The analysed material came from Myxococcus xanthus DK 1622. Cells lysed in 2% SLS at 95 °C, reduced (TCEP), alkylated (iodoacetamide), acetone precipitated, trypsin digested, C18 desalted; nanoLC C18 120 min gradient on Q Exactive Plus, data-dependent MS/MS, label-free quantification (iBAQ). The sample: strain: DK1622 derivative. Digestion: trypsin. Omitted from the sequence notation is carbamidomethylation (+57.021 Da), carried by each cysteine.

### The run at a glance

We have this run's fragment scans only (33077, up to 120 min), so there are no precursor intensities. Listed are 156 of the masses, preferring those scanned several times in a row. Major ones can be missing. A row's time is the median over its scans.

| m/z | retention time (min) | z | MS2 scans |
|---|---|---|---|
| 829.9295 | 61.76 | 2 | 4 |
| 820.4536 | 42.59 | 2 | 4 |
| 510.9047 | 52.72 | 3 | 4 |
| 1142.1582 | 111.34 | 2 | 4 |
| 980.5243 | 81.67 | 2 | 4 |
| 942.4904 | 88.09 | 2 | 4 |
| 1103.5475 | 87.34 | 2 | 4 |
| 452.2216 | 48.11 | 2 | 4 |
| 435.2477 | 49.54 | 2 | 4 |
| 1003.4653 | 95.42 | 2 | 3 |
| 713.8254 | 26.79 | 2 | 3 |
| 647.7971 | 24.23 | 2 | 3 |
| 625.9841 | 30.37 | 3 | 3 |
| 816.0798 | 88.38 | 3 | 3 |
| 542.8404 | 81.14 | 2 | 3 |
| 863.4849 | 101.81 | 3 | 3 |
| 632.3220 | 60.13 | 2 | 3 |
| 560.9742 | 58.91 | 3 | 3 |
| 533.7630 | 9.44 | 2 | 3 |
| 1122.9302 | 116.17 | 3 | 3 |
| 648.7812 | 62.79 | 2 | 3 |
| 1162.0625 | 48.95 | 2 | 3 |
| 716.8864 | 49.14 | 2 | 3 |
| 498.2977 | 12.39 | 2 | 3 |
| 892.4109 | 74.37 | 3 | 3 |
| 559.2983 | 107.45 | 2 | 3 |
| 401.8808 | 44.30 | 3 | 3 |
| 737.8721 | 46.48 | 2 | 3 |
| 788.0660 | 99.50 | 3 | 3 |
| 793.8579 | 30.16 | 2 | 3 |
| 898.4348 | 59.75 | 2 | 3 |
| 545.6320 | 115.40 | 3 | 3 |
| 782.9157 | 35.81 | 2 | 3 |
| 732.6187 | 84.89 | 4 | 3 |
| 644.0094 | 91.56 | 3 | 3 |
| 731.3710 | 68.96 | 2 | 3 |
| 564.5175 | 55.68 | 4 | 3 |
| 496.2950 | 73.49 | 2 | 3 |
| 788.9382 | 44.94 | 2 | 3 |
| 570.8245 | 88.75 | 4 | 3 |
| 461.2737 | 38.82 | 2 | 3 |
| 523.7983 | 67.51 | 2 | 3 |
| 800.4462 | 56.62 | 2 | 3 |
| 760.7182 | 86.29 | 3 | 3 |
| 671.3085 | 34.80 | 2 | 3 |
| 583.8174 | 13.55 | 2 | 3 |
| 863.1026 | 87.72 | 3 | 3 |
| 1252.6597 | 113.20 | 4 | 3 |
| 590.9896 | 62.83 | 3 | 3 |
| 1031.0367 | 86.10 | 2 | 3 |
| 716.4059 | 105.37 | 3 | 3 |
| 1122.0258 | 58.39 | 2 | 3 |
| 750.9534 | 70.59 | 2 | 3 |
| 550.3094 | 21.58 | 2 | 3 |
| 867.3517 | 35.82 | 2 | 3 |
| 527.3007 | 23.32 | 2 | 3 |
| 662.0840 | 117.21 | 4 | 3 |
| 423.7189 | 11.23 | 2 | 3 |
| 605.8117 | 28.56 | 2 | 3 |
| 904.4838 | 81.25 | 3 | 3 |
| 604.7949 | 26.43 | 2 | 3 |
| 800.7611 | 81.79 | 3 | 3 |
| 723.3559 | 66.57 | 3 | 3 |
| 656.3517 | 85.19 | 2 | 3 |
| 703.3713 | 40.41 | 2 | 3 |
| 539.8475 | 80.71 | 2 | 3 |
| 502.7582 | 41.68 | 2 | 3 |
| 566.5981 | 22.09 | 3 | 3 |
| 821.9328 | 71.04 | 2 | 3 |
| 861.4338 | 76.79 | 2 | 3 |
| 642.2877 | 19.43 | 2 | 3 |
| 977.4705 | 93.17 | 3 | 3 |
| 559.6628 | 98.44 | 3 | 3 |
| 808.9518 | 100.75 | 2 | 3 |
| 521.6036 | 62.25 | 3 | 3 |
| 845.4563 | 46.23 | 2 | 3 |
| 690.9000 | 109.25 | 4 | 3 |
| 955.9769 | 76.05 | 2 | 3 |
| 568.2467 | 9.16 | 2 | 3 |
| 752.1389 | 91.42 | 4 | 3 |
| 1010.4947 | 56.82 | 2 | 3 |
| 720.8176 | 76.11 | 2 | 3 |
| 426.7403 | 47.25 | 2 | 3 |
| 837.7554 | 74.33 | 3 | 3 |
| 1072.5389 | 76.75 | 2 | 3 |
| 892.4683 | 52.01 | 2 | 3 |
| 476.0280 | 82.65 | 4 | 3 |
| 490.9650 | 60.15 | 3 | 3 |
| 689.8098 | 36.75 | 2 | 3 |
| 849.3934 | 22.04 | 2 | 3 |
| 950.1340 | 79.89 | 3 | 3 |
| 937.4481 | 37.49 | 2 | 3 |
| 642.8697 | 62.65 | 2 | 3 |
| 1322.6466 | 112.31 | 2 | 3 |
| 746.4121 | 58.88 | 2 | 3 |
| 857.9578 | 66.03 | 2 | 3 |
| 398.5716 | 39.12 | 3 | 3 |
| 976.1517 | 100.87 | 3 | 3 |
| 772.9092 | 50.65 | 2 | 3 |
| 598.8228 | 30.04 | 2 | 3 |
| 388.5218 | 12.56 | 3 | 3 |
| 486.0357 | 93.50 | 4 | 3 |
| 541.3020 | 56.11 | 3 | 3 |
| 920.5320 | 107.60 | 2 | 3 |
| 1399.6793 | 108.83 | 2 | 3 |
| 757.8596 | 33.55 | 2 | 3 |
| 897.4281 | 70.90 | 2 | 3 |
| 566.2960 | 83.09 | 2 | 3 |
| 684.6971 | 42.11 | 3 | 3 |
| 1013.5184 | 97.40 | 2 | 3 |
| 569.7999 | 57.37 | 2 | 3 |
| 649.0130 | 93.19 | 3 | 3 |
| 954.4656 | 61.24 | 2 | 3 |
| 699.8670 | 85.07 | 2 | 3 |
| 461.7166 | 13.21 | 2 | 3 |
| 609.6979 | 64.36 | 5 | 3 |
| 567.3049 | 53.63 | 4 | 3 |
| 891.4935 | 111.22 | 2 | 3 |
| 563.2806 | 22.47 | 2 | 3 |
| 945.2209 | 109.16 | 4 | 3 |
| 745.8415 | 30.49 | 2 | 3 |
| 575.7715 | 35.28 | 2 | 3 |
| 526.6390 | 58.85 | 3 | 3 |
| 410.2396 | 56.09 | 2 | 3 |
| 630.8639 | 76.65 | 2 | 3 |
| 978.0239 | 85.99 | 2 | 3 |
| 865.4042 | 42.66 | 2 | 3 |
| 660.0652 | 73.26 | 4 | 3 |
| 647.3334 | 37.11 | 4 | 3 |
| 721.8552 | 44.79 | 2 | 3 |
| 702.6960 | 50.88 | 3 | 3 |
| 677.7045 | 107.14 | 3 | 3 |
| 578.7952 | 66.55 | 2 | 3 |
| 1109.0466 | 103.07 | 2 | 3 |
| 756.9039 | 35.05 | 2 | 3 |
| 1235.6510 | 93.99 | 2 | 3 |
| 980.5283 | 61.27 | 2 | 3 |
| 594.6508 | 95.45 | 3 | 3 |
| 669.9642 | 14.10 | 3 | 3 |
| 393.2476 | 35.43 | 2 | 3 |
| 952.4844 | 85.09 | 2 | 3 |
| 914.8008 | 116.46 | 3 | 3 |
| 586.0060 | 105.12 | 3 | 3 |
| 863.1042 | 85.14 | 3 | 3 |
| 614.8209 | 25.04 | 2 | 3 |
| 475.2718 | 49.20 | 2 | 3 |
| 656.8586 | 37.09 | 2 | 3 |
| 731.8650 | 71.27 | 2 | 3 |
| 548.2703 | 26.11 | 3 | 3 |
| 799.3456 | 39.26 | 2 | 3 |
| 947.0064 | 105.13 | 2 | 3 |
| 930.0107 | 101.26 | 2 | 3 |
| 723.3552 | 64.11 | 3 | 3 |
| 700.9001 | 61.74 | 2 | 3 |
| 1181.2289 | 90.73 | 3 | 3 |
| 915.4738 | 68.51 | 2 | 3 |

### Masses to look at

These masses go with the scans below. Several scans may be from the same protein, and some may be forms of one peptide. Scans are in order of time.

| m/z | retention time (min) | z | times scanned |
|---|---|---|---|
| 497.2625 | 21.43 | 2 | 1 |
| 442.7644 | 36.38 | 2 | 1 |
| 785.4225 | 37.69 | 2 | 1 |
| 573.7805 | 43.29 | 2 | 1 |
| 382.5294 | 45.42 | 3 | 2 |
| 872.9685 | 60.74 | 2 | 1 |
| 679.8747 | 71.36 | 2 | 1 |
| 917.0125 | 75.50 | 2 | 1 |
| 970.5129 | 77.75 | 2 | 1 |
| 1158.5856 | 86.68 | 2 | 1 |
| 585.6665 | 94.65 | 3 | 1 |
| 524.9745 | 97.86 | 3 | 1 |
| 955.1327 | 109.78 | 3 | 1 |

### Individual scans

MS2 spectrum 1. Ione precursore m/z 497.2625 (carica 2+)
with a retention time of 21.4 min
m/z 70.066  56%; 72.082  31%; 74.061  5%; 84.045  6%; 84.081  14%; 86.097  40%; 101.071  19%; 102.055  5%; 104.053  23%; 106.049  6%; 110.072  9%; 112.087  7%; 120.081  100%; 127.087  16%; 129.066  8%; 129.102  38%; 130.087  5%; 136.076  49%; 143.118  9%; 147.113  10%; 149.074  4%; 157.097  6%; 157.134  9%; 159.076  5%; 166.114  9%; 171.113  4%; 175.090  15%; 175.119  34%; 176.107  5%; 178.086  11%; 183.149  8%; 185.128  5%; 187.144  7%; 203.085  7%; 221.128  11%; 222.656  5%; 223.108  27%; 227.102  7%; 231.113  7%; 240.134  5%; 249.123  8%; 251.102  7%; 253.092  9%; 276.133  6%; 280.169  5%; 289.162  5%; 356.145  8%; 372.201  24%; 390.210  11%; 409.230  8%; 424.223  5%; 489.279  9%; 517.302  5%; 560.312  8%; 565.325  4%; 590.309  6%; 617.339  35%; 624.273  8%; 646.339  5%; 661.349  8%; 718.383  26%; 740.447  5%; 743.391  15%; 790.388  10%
Marked peaks: 72.082 (imm(V)) | 74.061 (imm(T)) | 84.045 (imm(Q-NH3)) | 101.071 (a2+) | 112.087 (imm(R-NH3)) | 120.081 (imm(F)) | 129.066 (b2+) | 175.119 (y1+) | 276.133 (b3+) | 372.201 (y3-H2O+) | 390.210 (y3+) | 424.223 (y8-H2O++) | 489.279 (y4+) | 560.312 (y5+) | 617.339 (y6+) | 718.383 (y7+)
Peptide call: GAFTGAVSQR
How sure: 90%
Alternative assignments: nothing close
Protein: Sigma-54 dependent transcriptional regulator, Fis family (MXAN_1345, Q1DCM1)

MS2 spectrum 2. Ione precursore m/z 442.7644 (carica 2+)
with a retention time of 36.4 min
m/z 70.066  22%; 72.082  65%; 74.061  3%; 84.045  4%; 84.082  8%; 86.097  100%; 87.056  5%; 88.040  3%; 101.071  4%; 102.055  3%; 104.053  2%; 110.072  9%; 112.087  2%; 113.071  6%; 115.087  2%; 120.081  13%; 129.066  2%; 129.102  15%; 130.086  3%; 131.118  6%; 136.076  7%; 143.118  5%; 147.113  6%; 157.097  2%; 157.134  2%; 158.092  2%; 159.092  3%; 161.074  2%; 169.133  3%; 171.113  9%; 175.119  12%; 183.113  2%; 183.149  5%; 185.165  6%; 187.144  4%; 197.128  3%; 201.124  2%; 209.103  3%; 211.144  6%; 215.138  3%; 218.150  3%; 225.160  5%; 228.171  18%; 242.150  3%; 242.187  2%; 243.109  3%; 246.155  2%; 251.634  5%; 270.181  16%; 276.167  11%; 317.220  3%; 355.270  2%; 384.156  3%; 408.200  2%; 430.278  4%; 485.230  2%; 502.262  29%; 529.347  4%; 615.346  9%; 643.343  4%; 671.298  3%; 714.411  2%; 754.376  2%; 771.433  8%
Marked peaks: 70.066 (imm(P)) | 72.082 (imm(V)) | 74.061 (imm(T)) | 84.045 (imm(E-H2O)) | 86.097 (imm(L/I)) | 102.055 (imm(E)) | 112.087 (imm(R-NH3)) | 129.102 (int. GV-CO) | 143.118 (a2+) | 157.097 (int. GV) | 158.092 (y1-NH3+) | 171.113 (b2+) | 175.119 (y1+) | 183.149 (int. IP-CO) | 211.144 (int. IP) | 242.187 (a3+) | 251.634 (y4++) | 270.181 (b3+) | 276.167 (y2+) | 485.230 (y4-NH3+) | 502.262 (y4+) | 615.346 (y5+) | 714.411 (y6+) | 771.433 (y7+)
Peptide call: LGVIPETR
How sure: 85%
Alternative assignments: nothing close

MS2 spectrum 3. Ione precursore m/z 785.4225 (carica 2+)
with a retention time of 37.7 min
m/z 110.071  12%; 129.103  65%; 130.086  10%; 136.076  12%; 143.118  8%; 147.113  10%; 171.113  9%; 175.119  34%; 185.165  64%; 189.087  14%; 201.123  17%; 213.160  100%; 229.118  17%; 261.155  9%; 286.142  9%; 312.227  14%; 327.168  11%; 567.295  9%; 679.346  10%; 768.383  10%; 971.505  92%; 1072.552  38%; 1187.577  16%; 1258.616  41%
Marked peaks: 110.071 (imm(H)) | 136.076 (imm(Y)) | 143.118 (int. VA-CO) | 171.113 (int. VA) | 175.119 (y1+) | 185.165 (a2+) | 213.160 (b2+) | 312.227 (b3+) | 679.346 (y12++) | 971.505 (y8+) | 1072.552 (y9+) | 1187.577 (y10+) | 1258.616 (y11+)
Peptide call: VIVADTPGHIQYTR
How sure: 99%
Alternative assignments: nothing close
Protein: sulfate adenylyltransferase (cysN, Q1D9W7)

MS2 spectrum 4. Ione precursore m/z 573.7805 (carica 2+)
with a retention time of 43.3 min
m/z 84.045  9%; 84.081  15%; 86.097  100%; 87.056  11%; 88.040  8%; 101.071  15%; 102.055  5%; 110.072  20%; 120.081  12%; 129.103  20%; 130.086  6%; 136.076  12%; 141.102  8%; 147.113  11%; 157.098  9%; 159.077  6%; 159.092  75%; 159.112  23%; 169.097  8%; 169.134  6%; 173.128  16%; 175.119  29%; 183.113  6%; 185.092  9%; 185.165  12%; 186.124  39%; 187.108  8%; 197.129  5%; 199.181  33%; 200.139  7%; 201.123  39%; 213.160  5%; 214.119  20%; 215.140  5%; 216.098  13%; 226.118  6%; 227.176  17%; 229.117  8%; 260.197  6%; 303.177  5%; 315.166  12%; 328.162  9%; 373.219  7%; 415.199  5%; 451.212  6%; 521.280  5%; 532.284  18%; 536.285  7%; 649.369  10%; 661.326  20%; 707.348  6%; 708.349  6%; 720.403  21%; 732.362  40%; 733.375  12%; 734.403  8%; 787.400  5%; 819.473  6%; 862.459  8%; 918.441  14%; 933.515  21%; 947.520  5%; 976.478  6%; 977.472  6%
Marked peaks: 84.045 (imm(E-H2O)) | 86.097 (imm(L/I)) | 88.040 (a1+) | 101.071 (imm(Q)) | 102.055 (imm(E)) | 159.092 (imm(W)) | 175.119 (y1+) | 201.123 (a2+) | 229.117 (b2+) | 303.177 (y3+) | 415.199 (b3+) | 451.212 (y8-NH3++) | 532.284 (y5+) | 661.326 (y6+) | 732.362 (y7+) | 918.441 (y8+)
Peptide call: DLWAETQAGR
How sure: 99%
Alternative assignments: nothing close
Protein: Sigma-54 dependent transcriptional regulator, Fis family (MXAN_1345, Q1DCM1)
Probably co-isolated: NVNVALYPTR [z=2] - 214.119 (b2+) | 328.162 (b3+) | 373.219 (y3+) | 536.285 (y4+) | 649.369 (y5+) | 720.403 (y6+) | 819.473 (y7+) | 933.515 (y8+)

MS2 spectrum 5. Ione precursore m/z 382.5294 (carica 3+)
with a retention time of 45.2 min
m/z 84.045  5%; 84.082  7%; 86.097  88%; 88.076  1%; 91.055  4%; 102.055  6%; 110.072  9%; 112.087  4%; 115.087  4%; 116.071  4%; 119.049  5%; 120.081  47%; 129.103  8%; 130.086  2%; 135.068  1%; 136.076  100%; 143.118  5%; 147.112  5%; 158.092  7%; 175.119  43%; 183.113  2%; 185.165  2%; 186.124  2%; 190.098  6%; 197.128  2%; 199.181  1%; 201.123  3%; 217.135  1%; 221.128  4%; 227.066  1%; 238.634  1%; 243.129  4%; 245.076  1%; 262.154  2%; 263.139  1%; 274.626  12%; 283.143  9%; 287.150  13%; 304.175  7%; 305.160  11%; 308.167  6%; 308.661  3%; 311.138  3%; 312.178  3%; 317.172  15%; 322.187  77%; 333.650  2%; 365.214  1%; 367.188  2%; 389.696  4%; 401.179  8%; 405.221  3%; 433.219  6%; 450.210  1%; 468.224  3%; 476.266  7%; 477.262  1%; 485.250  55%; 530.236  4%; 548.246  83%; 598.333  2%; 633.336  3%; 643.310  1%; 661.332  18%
Marked peaks: 84.045 (imm(E-H2O)) | 86.097 (imm(L/I)) | 102.055 (imm(E)) | 112.087 (imm(R-NH3)) | 120.081 (imm(F)) | 136.076 (imm(Y)) | 158.092 (y1-NH3+) | 175.119 (y1+) | 227.066 (int. ED-H2O) | 243.129 (y3++) | 245.076 (int. ED) | 274.626 (b4++) | 283.143 (int. YF-CO) | 287.150 (b2-NH3+) | 304.175 (b2+) | 305.160 (y2-NH3+) | 311.138 (int. YF) | 322.187 (y2+) | 401.179 (int. RED) | 405.221 (a3+) | 433.219 (b3+) | 468.224 (y3-NH3+) | 485.250 (y3+) | 530.236 (b4-H2O+) | 548.246 (b4+) | 598.333 (y4+) | 633.336 (a5+) | 661.332 (b5+)
Peptide call: FREDLYFR
How sure: 99%
Alternative assignments: nothing close
Protein: Sigma-54 dependent transcriptional regulator, Fis family (MXAN_1345, Q1DCM1)

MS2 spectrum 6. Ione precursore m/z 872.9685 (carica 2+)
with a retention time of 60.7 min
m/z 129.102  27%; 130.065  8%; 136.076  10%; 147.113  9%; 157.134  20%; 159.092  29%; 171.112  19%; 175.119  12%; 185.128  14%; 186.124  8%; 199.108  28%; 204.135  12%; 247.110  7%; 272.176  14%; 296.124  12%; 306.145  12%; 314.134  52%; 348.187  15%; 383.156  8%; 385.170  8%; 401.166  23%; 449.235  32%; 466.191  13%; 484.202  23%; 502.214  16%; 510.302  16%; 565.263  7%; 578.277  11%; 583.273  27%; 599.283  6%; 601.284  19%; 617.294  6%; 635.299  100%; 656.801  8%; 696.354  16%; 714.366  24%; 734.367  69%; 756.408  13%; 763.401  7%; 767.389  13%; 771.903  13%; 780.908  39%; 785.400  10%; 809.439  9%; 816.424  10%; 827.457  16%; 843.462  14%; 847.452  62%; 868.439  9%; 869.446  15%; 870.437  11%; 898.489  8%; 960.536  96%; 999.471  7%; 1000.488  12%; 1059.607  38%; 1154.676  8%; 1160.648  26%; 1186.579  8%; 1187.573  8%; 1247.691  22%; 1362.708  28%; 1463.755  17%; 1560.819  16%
Marked peaks: 129.102 (y1-H2O+) | 147.113 (y1+) | 157.134 (a2+) | 171.112 (int. PT-CO) | 185.128 (b2+) | 186.124 (y2-H2O+) | 199.108 (int. PT) | 204.135 (y2+) | 296.124 (int. PTD-H2O) | 314.134 (int. PTD) | 348.187 (y4+) | 385.170 (int. APTD) | 401.166 (int. PTDS) | 449.235 (y5+) | 502.214 (int. PTDST) | 578.277 (y6+) | 601.284 (int. PTDSTV) | 617.294 (y7-H2O+) | 635.299 (y7+) | 734.367 (y8+) | 767.389 (b8-H2O+) | 771.903 (y16-H2O++) | 780.908 (y16++) | 785.400 (b8+) | 816.424 (y17++) | 847.452 (y9+) | 898.489 (b9+) | 960.536 (y10+) | 1059.607 (y11+) | 1160.648 (y12+) | 1247.691 (y13+) | 1362.708 (y14+) | 1463.755 (y15+) | 1560.819 (y16+)
Peptide call: IAPTDSTVLLVGETGSGK
How sure: 99%
Alternative assignments: nothing close
Protein: Sigma-54 dependent transcriptional regulator, Fis family (MXAN_1345, Q1DCM1)

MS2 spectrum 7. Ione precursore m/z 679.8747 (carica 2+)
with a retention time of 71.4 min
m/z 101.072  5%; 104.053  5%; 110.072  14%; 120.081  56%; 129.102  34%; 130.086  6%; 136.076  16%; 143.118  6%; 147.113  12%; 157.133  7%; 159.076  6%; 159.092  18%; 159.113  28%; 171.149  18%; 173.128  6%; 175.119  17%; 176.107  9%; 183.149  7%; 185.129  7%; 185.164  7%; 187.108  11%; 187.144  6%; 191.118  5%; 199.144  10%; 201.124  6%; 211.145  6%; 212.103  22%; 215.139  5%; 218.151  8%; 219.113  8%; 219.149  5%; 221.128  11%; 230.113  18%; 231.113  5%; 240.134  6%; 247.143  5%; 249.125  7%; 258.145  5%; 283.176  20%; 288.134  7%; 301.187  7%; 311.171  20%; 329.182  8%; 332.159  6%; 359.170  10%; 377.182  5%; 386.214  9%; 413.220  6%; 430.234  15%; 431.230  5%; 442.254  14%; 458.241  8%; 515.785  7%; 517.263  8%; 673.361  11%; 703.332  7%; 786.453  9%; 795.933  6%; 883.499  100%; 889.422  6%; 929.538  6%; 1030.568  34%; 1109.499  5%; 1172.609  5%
Marked peaks: 101.072 (a2+) | 120.081 (imm(F)) | 157.133 (int. LA-CO) | 159.076 (int. GT) | 173.128 (int. TV-CO) | 175.119 (y1+) | 183.149 (int. PL-CO) | 185.129 (int. LA) | 201.124 (int. TV) | 211.145 (int. PL) | 212.103 (b3-H2O+) | 219.149 (int. VF-CO) | 230.113 (b3+) | 240.134 (int. GTV-H2O) | 247.143 (int. VF) | 258.145 (int. GTV) | 301.187 (a4+) | 311.171 (b4-H2O+) | 329.182 (b4+) | 442.254 (y8++) | 458.241 (b5-H2O+) | 515.785 (y9++) | 673.361 (y6+) | 786.453 (y7+) | 883.499 (y8+) | 1030.568 (y9+)
Peptide call: AGTVFPLANEALR
How sure: 99%
Alternative assignments: nothing close
Protein: Sigma-54 dependent transcriptional regulator, Fis family (MXAN_1345, Q1DCM1)

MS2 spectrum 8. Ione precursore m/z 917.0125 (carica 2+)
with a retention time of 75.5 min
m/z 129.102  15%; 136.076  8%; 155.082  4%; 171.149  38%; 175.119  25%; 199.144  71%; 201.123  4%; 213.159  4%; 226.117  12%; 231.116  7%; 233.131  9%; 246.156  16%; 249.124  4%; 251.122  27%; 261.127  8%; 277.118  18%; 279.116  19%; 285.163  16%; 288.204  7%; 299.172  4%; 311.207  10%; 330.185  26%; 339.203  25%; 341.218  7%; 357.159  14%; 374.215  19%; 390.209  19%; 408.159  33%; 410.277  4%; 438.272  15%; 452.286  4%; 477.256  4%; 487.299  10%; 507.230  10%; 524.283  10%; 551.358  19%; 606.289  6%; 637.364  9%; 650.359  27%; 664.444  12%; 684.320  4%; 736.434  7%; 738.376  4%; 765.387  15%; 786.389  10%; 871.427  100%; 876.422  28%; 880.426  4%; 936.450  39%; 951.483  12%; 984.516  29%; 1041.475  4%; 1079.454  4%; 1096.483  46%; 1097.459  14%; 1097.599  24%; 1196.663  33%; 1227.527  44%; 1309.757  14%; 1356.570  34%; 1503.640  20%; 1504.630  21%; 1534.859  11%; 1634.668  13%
Marked peaks: 175.119 (y1+) | 226.117 (int. PGA) | 299.172 (b3+) | 339.203 (int. PGAI) | 341.218 (int. GAIV) | 390.209 (y4+) | 438.272 (int. PGAIV) | 524.283 (b6+) | 551.358 (int. PGAIVL) | 637.364 (b7+) | 736.434 (b8+) | 871.427 (y9+) | 984.516 (y10+) | 1097.599 (y11+) | 1196.663 (y12+) | 1309.757 (y13+) | 1534.859 (y16+)
Peptide call: LGQPGAIVLLPATPDAGSR
How sure: 90%
Alternative assignments: nothing close
Protein: sulfate adenylyltransferase (cysN, Q1D9W7)

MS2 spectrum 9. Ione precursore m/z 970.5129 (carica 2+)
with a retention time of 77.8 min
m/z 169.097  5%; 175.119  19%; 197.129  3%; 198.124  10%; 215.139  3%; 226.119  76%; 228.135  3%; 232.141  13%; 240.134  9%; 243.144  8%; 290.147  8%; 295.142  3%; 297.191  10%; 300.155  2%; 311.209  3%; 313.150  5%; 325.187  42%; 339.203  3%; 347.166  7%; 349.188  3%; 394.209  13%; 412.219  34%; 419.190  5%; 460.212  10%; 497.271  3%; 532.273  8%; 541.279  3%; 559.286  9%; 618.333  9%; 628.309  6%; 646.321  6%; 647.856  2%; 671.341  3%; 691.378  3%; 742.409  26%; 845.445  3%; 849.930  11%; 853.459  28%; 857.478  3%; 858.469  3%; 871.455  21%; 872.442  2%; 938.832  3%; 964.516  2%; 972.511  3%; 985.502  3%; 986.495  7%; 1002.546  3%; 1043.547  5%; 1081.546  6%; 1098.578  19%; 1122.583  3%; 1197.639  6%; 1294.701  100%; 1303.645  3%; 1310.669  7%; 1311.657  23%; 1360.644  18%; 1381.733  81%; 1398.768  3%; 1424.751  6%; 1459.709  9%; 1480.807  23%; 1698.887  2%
Marked peaks: 175.119 (y1+) | 197.129 (int. PV) | 198.124 (int. PQ-CO) | 226.119 (int. PQ) | 228.135 (int. QV) | 290.147 (y2+) | 295.142 (int. SPQ-H2O) | 313.150 (int. SPQ) | 325.187 (int. PQV) | 412.219 (int. SPQV) | 419.190 (y3+) | 532.273 (y4+) | 541.279 (b5-H2O+) | 559.286 (b5+) | 628.309 (b6-H2O+) | 646.321 (b6+) | 647.856 (y11++) | 742.409 (y6+) | 853.459 (y15++) | 871.455 (y7+) | 1081.546 (y9-NH3+) | 1098.578 (y9+) | 1197.639 (y10+) | 1294.701 (y11+) | 1381.733 (y12+) | 1480.807 (y13+)
Peptide call: FSPQVSPVQVEPILEDR
How sure: 99%
Alternative assignments: nothing close
Protein: Sigma-54 dependent transcriptional regulator, Fis family (MXAN_1345, Q1DCM1)

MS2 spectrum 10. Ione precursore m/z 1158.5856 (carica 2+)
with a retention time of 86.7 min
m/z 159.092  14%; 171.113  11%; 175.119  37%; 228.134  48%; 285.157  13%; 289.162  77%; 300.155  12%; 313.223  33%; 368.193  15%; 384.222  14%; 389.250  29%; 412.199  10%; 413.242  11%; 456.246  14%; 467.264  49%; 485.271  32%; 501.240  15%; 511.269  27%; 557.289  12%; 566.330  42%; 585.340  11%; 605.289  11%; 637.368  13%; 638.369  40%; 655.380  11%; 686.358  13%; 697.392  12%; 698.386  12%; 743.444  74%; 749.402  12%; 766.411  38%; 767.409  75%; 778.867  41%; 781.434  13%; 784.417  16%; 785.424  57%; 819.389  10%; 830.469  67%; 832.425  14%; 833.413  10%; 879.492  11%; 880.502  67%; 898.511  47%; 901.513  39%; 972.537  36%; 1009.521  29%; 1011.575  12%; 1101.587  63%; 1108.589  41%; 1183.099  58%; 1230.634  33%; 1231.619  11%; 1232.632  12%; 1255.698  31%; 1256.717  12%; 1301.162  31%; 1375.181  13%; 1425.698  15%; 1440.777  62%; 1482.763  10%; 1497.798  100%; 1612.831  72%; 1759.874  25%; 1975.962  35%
Marked peaks: 171.113 (b2+) | 175.119 (y1+) | 228.134 (b3+) | 389.250 (y3+) | 456.246 (b5+) | 557.289 (b6+) | 686.358 (b7-H2O+) | 743.444 (y7+) | 749.402 (y15++) | 819.389 (b8+) | 830.469 (y8+) | 901.513 (y9+) | 972.537 (y10+) | 1101.587 (y11+) | 1230.634 (y12+) | 1440.777 (y14+) | 1497.798 (y15+) | 1612.831 (y16+) | 1759.874 (y17+) | 1975.962 (y19+)
Peptide call: VAGIDTFDGPLEEAASPASVTLR
How sure: 99%
Alternative assignments: nothing close
Protein: sulfate adenylyltransferase (cysN, Q1D9W7)

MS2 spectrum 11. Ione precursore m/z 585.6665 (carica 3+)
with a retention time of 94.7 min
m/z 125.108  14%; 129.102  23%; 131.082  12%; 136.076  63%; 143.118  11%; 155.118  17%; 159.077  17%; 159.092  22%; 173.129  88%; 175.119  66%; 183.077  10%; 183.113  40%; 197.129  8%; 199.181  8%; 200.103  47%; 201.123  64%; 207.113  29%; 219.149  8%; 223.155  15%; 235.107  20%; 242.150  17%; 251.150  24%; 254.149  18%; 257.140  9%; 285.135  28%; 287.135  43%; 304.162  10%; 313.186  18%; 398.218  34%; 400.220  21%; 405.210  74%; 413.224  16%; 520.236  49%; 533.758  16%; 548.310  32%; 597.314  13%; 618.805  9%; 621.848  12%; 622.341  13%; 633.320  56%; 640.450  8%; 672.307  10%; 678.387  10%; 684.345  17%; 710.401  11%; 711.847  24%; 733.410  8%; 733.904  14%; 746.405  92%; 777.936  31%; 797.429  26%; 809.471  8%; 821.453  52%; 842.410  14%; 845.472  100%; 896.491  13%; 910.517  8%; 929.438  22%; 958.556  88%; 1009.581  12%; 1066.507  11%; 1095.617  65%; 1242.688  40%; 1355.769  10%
Marked peaks: 131.082 (int. SA-CO) | 159.077 (int. SA) | 173.129 (a2+) | 175.119 (y1+) | 183.113 (b2-H2O+) | 200.103 (int. AQ) | 201.123 (b2+) | 223.155 (int. HL-CO) | 242.150 (int. QL) | 251.150 (int. HL) | 254.149 (b3-H2O+) | 257.140 (int. FH-CO) | 285.135 (int. FH) | 287.135 (y2-NH3+) | 304.162 (y2+) | 313.186 (int. AQL) | 398.218 (int. LFH) | 400.220 (b4+) | 405.210 (y3+) | 520.236 (y4+) | 548.310 (y9++) | 621.848 (y10++) | 633.320 (y5+) | 678.387 (y11++) | 733.410 (y12-H2O++) | 733.904 (y12-NH3++) | 746.405 (y6+) | 777.936 (y13++) | 797.429 (b7+) | 821.453 (y14++) | 845.472 (y7+) | 910.517 (b8+) | 958.556 (y8+) | 1009.581 (b9+) | 1095.617 (y9+) | 1242.688 (y10+) | 1355.769 (y11+)
Peptide call: LSAQLFHLVLLDTER
How sure: 99%
Alternative assignments: nothing close
Protein: Sigma-54 dependent transcriptional regulator, Fis family (MXAN_1345, Q1DCM1)
Probably co-isolated: YAESLAGLIWGLHSGLSGDTHR [z=4] - 235.107 (b2+) | 413.224 (y3+) | 672.307 (y6+) | 842.410 (y8+) | 929.438 (y9+) | 1066.507 (y10+)

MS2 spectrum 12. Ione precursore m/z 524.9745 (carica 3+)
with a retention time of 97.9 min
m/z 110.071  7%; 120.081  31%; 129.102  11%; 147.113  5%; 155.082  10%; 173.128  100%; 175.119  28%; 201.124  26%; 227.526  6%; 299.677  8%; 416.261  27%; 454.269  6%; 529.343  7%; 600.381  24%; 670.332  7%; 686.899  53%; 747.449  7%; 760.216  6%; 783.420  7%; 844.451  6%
Marked peaks: 120.081 (imm(F)) | 173.128 (a2+) | 175.119 (y1+) | 201.124 (b2+) | 416.261 (y3+) | 529.343 (y4+) | 600.381 (y5+) | 686.899 (y11++) | 747.449 (y6+)
Peptide call: SLPMRQIFALLQR
How sure: 99%
Alternative assignments: nothing close
Protein: Sigma-54 dependent transcriptional regulator, Fis family (MXAN_1345, Q1DCM1)

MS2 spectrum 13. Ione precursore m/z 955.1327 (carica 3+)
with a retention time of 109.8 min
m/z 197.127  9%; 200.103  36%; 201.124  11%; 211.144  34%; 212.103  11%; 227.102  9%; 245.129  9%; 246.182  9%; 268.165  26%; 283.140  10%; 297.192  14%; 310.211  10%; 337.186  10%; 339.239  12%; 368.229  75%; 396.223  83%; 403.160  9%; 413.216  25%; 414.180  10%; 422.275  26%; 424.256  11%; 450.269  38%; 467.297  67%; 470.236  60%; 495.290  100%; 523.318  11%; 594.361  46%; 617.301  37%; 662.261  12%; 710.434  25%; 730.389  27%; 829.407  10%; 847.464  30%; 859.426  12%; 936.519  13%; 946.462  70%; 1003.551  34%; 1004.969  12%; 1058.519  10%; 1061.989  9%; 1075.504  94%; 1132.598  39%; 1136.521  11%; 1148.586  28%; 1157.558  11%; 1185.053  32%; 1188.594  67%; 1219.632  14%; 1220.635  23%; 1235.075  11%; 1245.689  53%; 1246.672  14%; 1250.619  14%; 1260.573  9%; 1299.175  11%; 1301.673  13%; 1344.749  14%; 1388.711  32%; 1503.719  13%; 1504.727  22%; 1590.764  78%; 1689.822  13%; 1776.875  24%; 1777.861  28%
Marked peaks: 201.124 (int. SL) | 211.144 (int. PL) | 212.103 (int. GGP) | 268.165 (int. GPL) | 283.140 (b4+) | 310.211 (int. PLV) | 368.229 (a5+) | 396.223 (b5+) | 413.216 (y3+) | 467.297 (a6+) | 470.236 (y4+) | 495.290 (b6+) | 594.361 (b7+) | 617.301 (y5+) | 730.389 (y6+) | 859.426 (y7+) | 946.462 (y8+) | 1061.989 (y19++) | 1075.504 (y9+) | 1185.053 (y21++) | 1188.594 (y10+) | 1301.673 (y11+) | 1388.711 (y12+) | 1503.719 (y13+) | 1504.727 (y13+ isotope) | 1590.764 (y14+) | 1689.822 (y15+) | 1776.875 (y16+)
Peptide call: AGGPLVVFDCASVSDSLIESELFGHEK
How sure: 99%
Alternative assignments: nothing close
Protein: Sigma-54 dependent transcriptional regulator, Fis family (MXAN_1345, Q1DCM1)

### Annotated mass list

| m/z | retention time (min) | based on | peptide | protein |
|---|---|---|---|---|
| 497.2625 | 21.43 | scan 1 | GAFTGAVSQR | Sigma-54 dependent transcriptional regulator, Fis family (Q1DCM1) |
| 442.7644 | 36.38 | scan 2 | LGVIPETR | - |
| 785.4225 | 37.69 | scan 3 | VIVADTPGHIQYTR | cysN |
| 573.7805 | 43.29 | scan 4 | DLWAETQAGR | Sigma-54 dependent transcriptional regulator, Fis family (Q1DCM1) |
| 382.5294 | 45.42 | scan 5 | FREDLYFR | Sigma-54 dependent transcriptional regulator, Fis family (Q1DCM1) |
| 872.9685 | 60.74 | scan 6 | IAPTDSTVLLVGETGSGK | Sigma-54 dependent transcriptional regulator, Fis family (Q1DCM1) |
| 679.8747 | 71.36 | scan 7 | AGTVFPLANEALR | Sigma-54 dependent transcriptional regulator, Fis family (Q1DCM1) |
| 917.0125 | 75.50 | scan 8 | LGQPGAIVLLPATPDAGSR | cysN |
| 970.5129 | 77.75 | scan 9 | FSPQVSPVQVEPILEDR | Sigma-54 dependent transcriptional regulator, Fis family (Q1DCM1) |
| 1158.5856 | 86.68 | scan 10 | VAGIDTFDGPLEEAASPASVTLR | cysN |
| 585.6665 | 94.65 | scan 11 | LSAQLFHLVLLDTER | Sigma-54 dependent transcriptional regulator, Fis family (Q1DCM1) |
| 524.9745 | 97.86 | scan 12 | SLPMRQIFALLQR | Sigma-54 dependent transcriptional regulator, Fis family (Q1DCM1) |
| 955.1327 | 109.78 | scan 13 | AGGPLVVFDCASVSDSLIESELFGHEK | Sigma-54 dependent transcriptional regulator, Fis family (Q1DCM1) |

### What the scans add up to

- Scans 1, 4, 5, 6, 7, 9, 11, 12 and 13: 9 peptides of Sigma-54 dependent transcriptional regulator, Fis family (MXAN_1345, Q1DCM1). These scans cover residues 24-51, 119-135, 143-173, 187-223 and 282-299 of its 454 residues.
- Scans 3, 8 and 10: 3 peptides of sulfate adenylyltransferase (cysN, Q1D9W7). These scans cover residues 119-132, 298-320 and 469-487 of its 570 residues.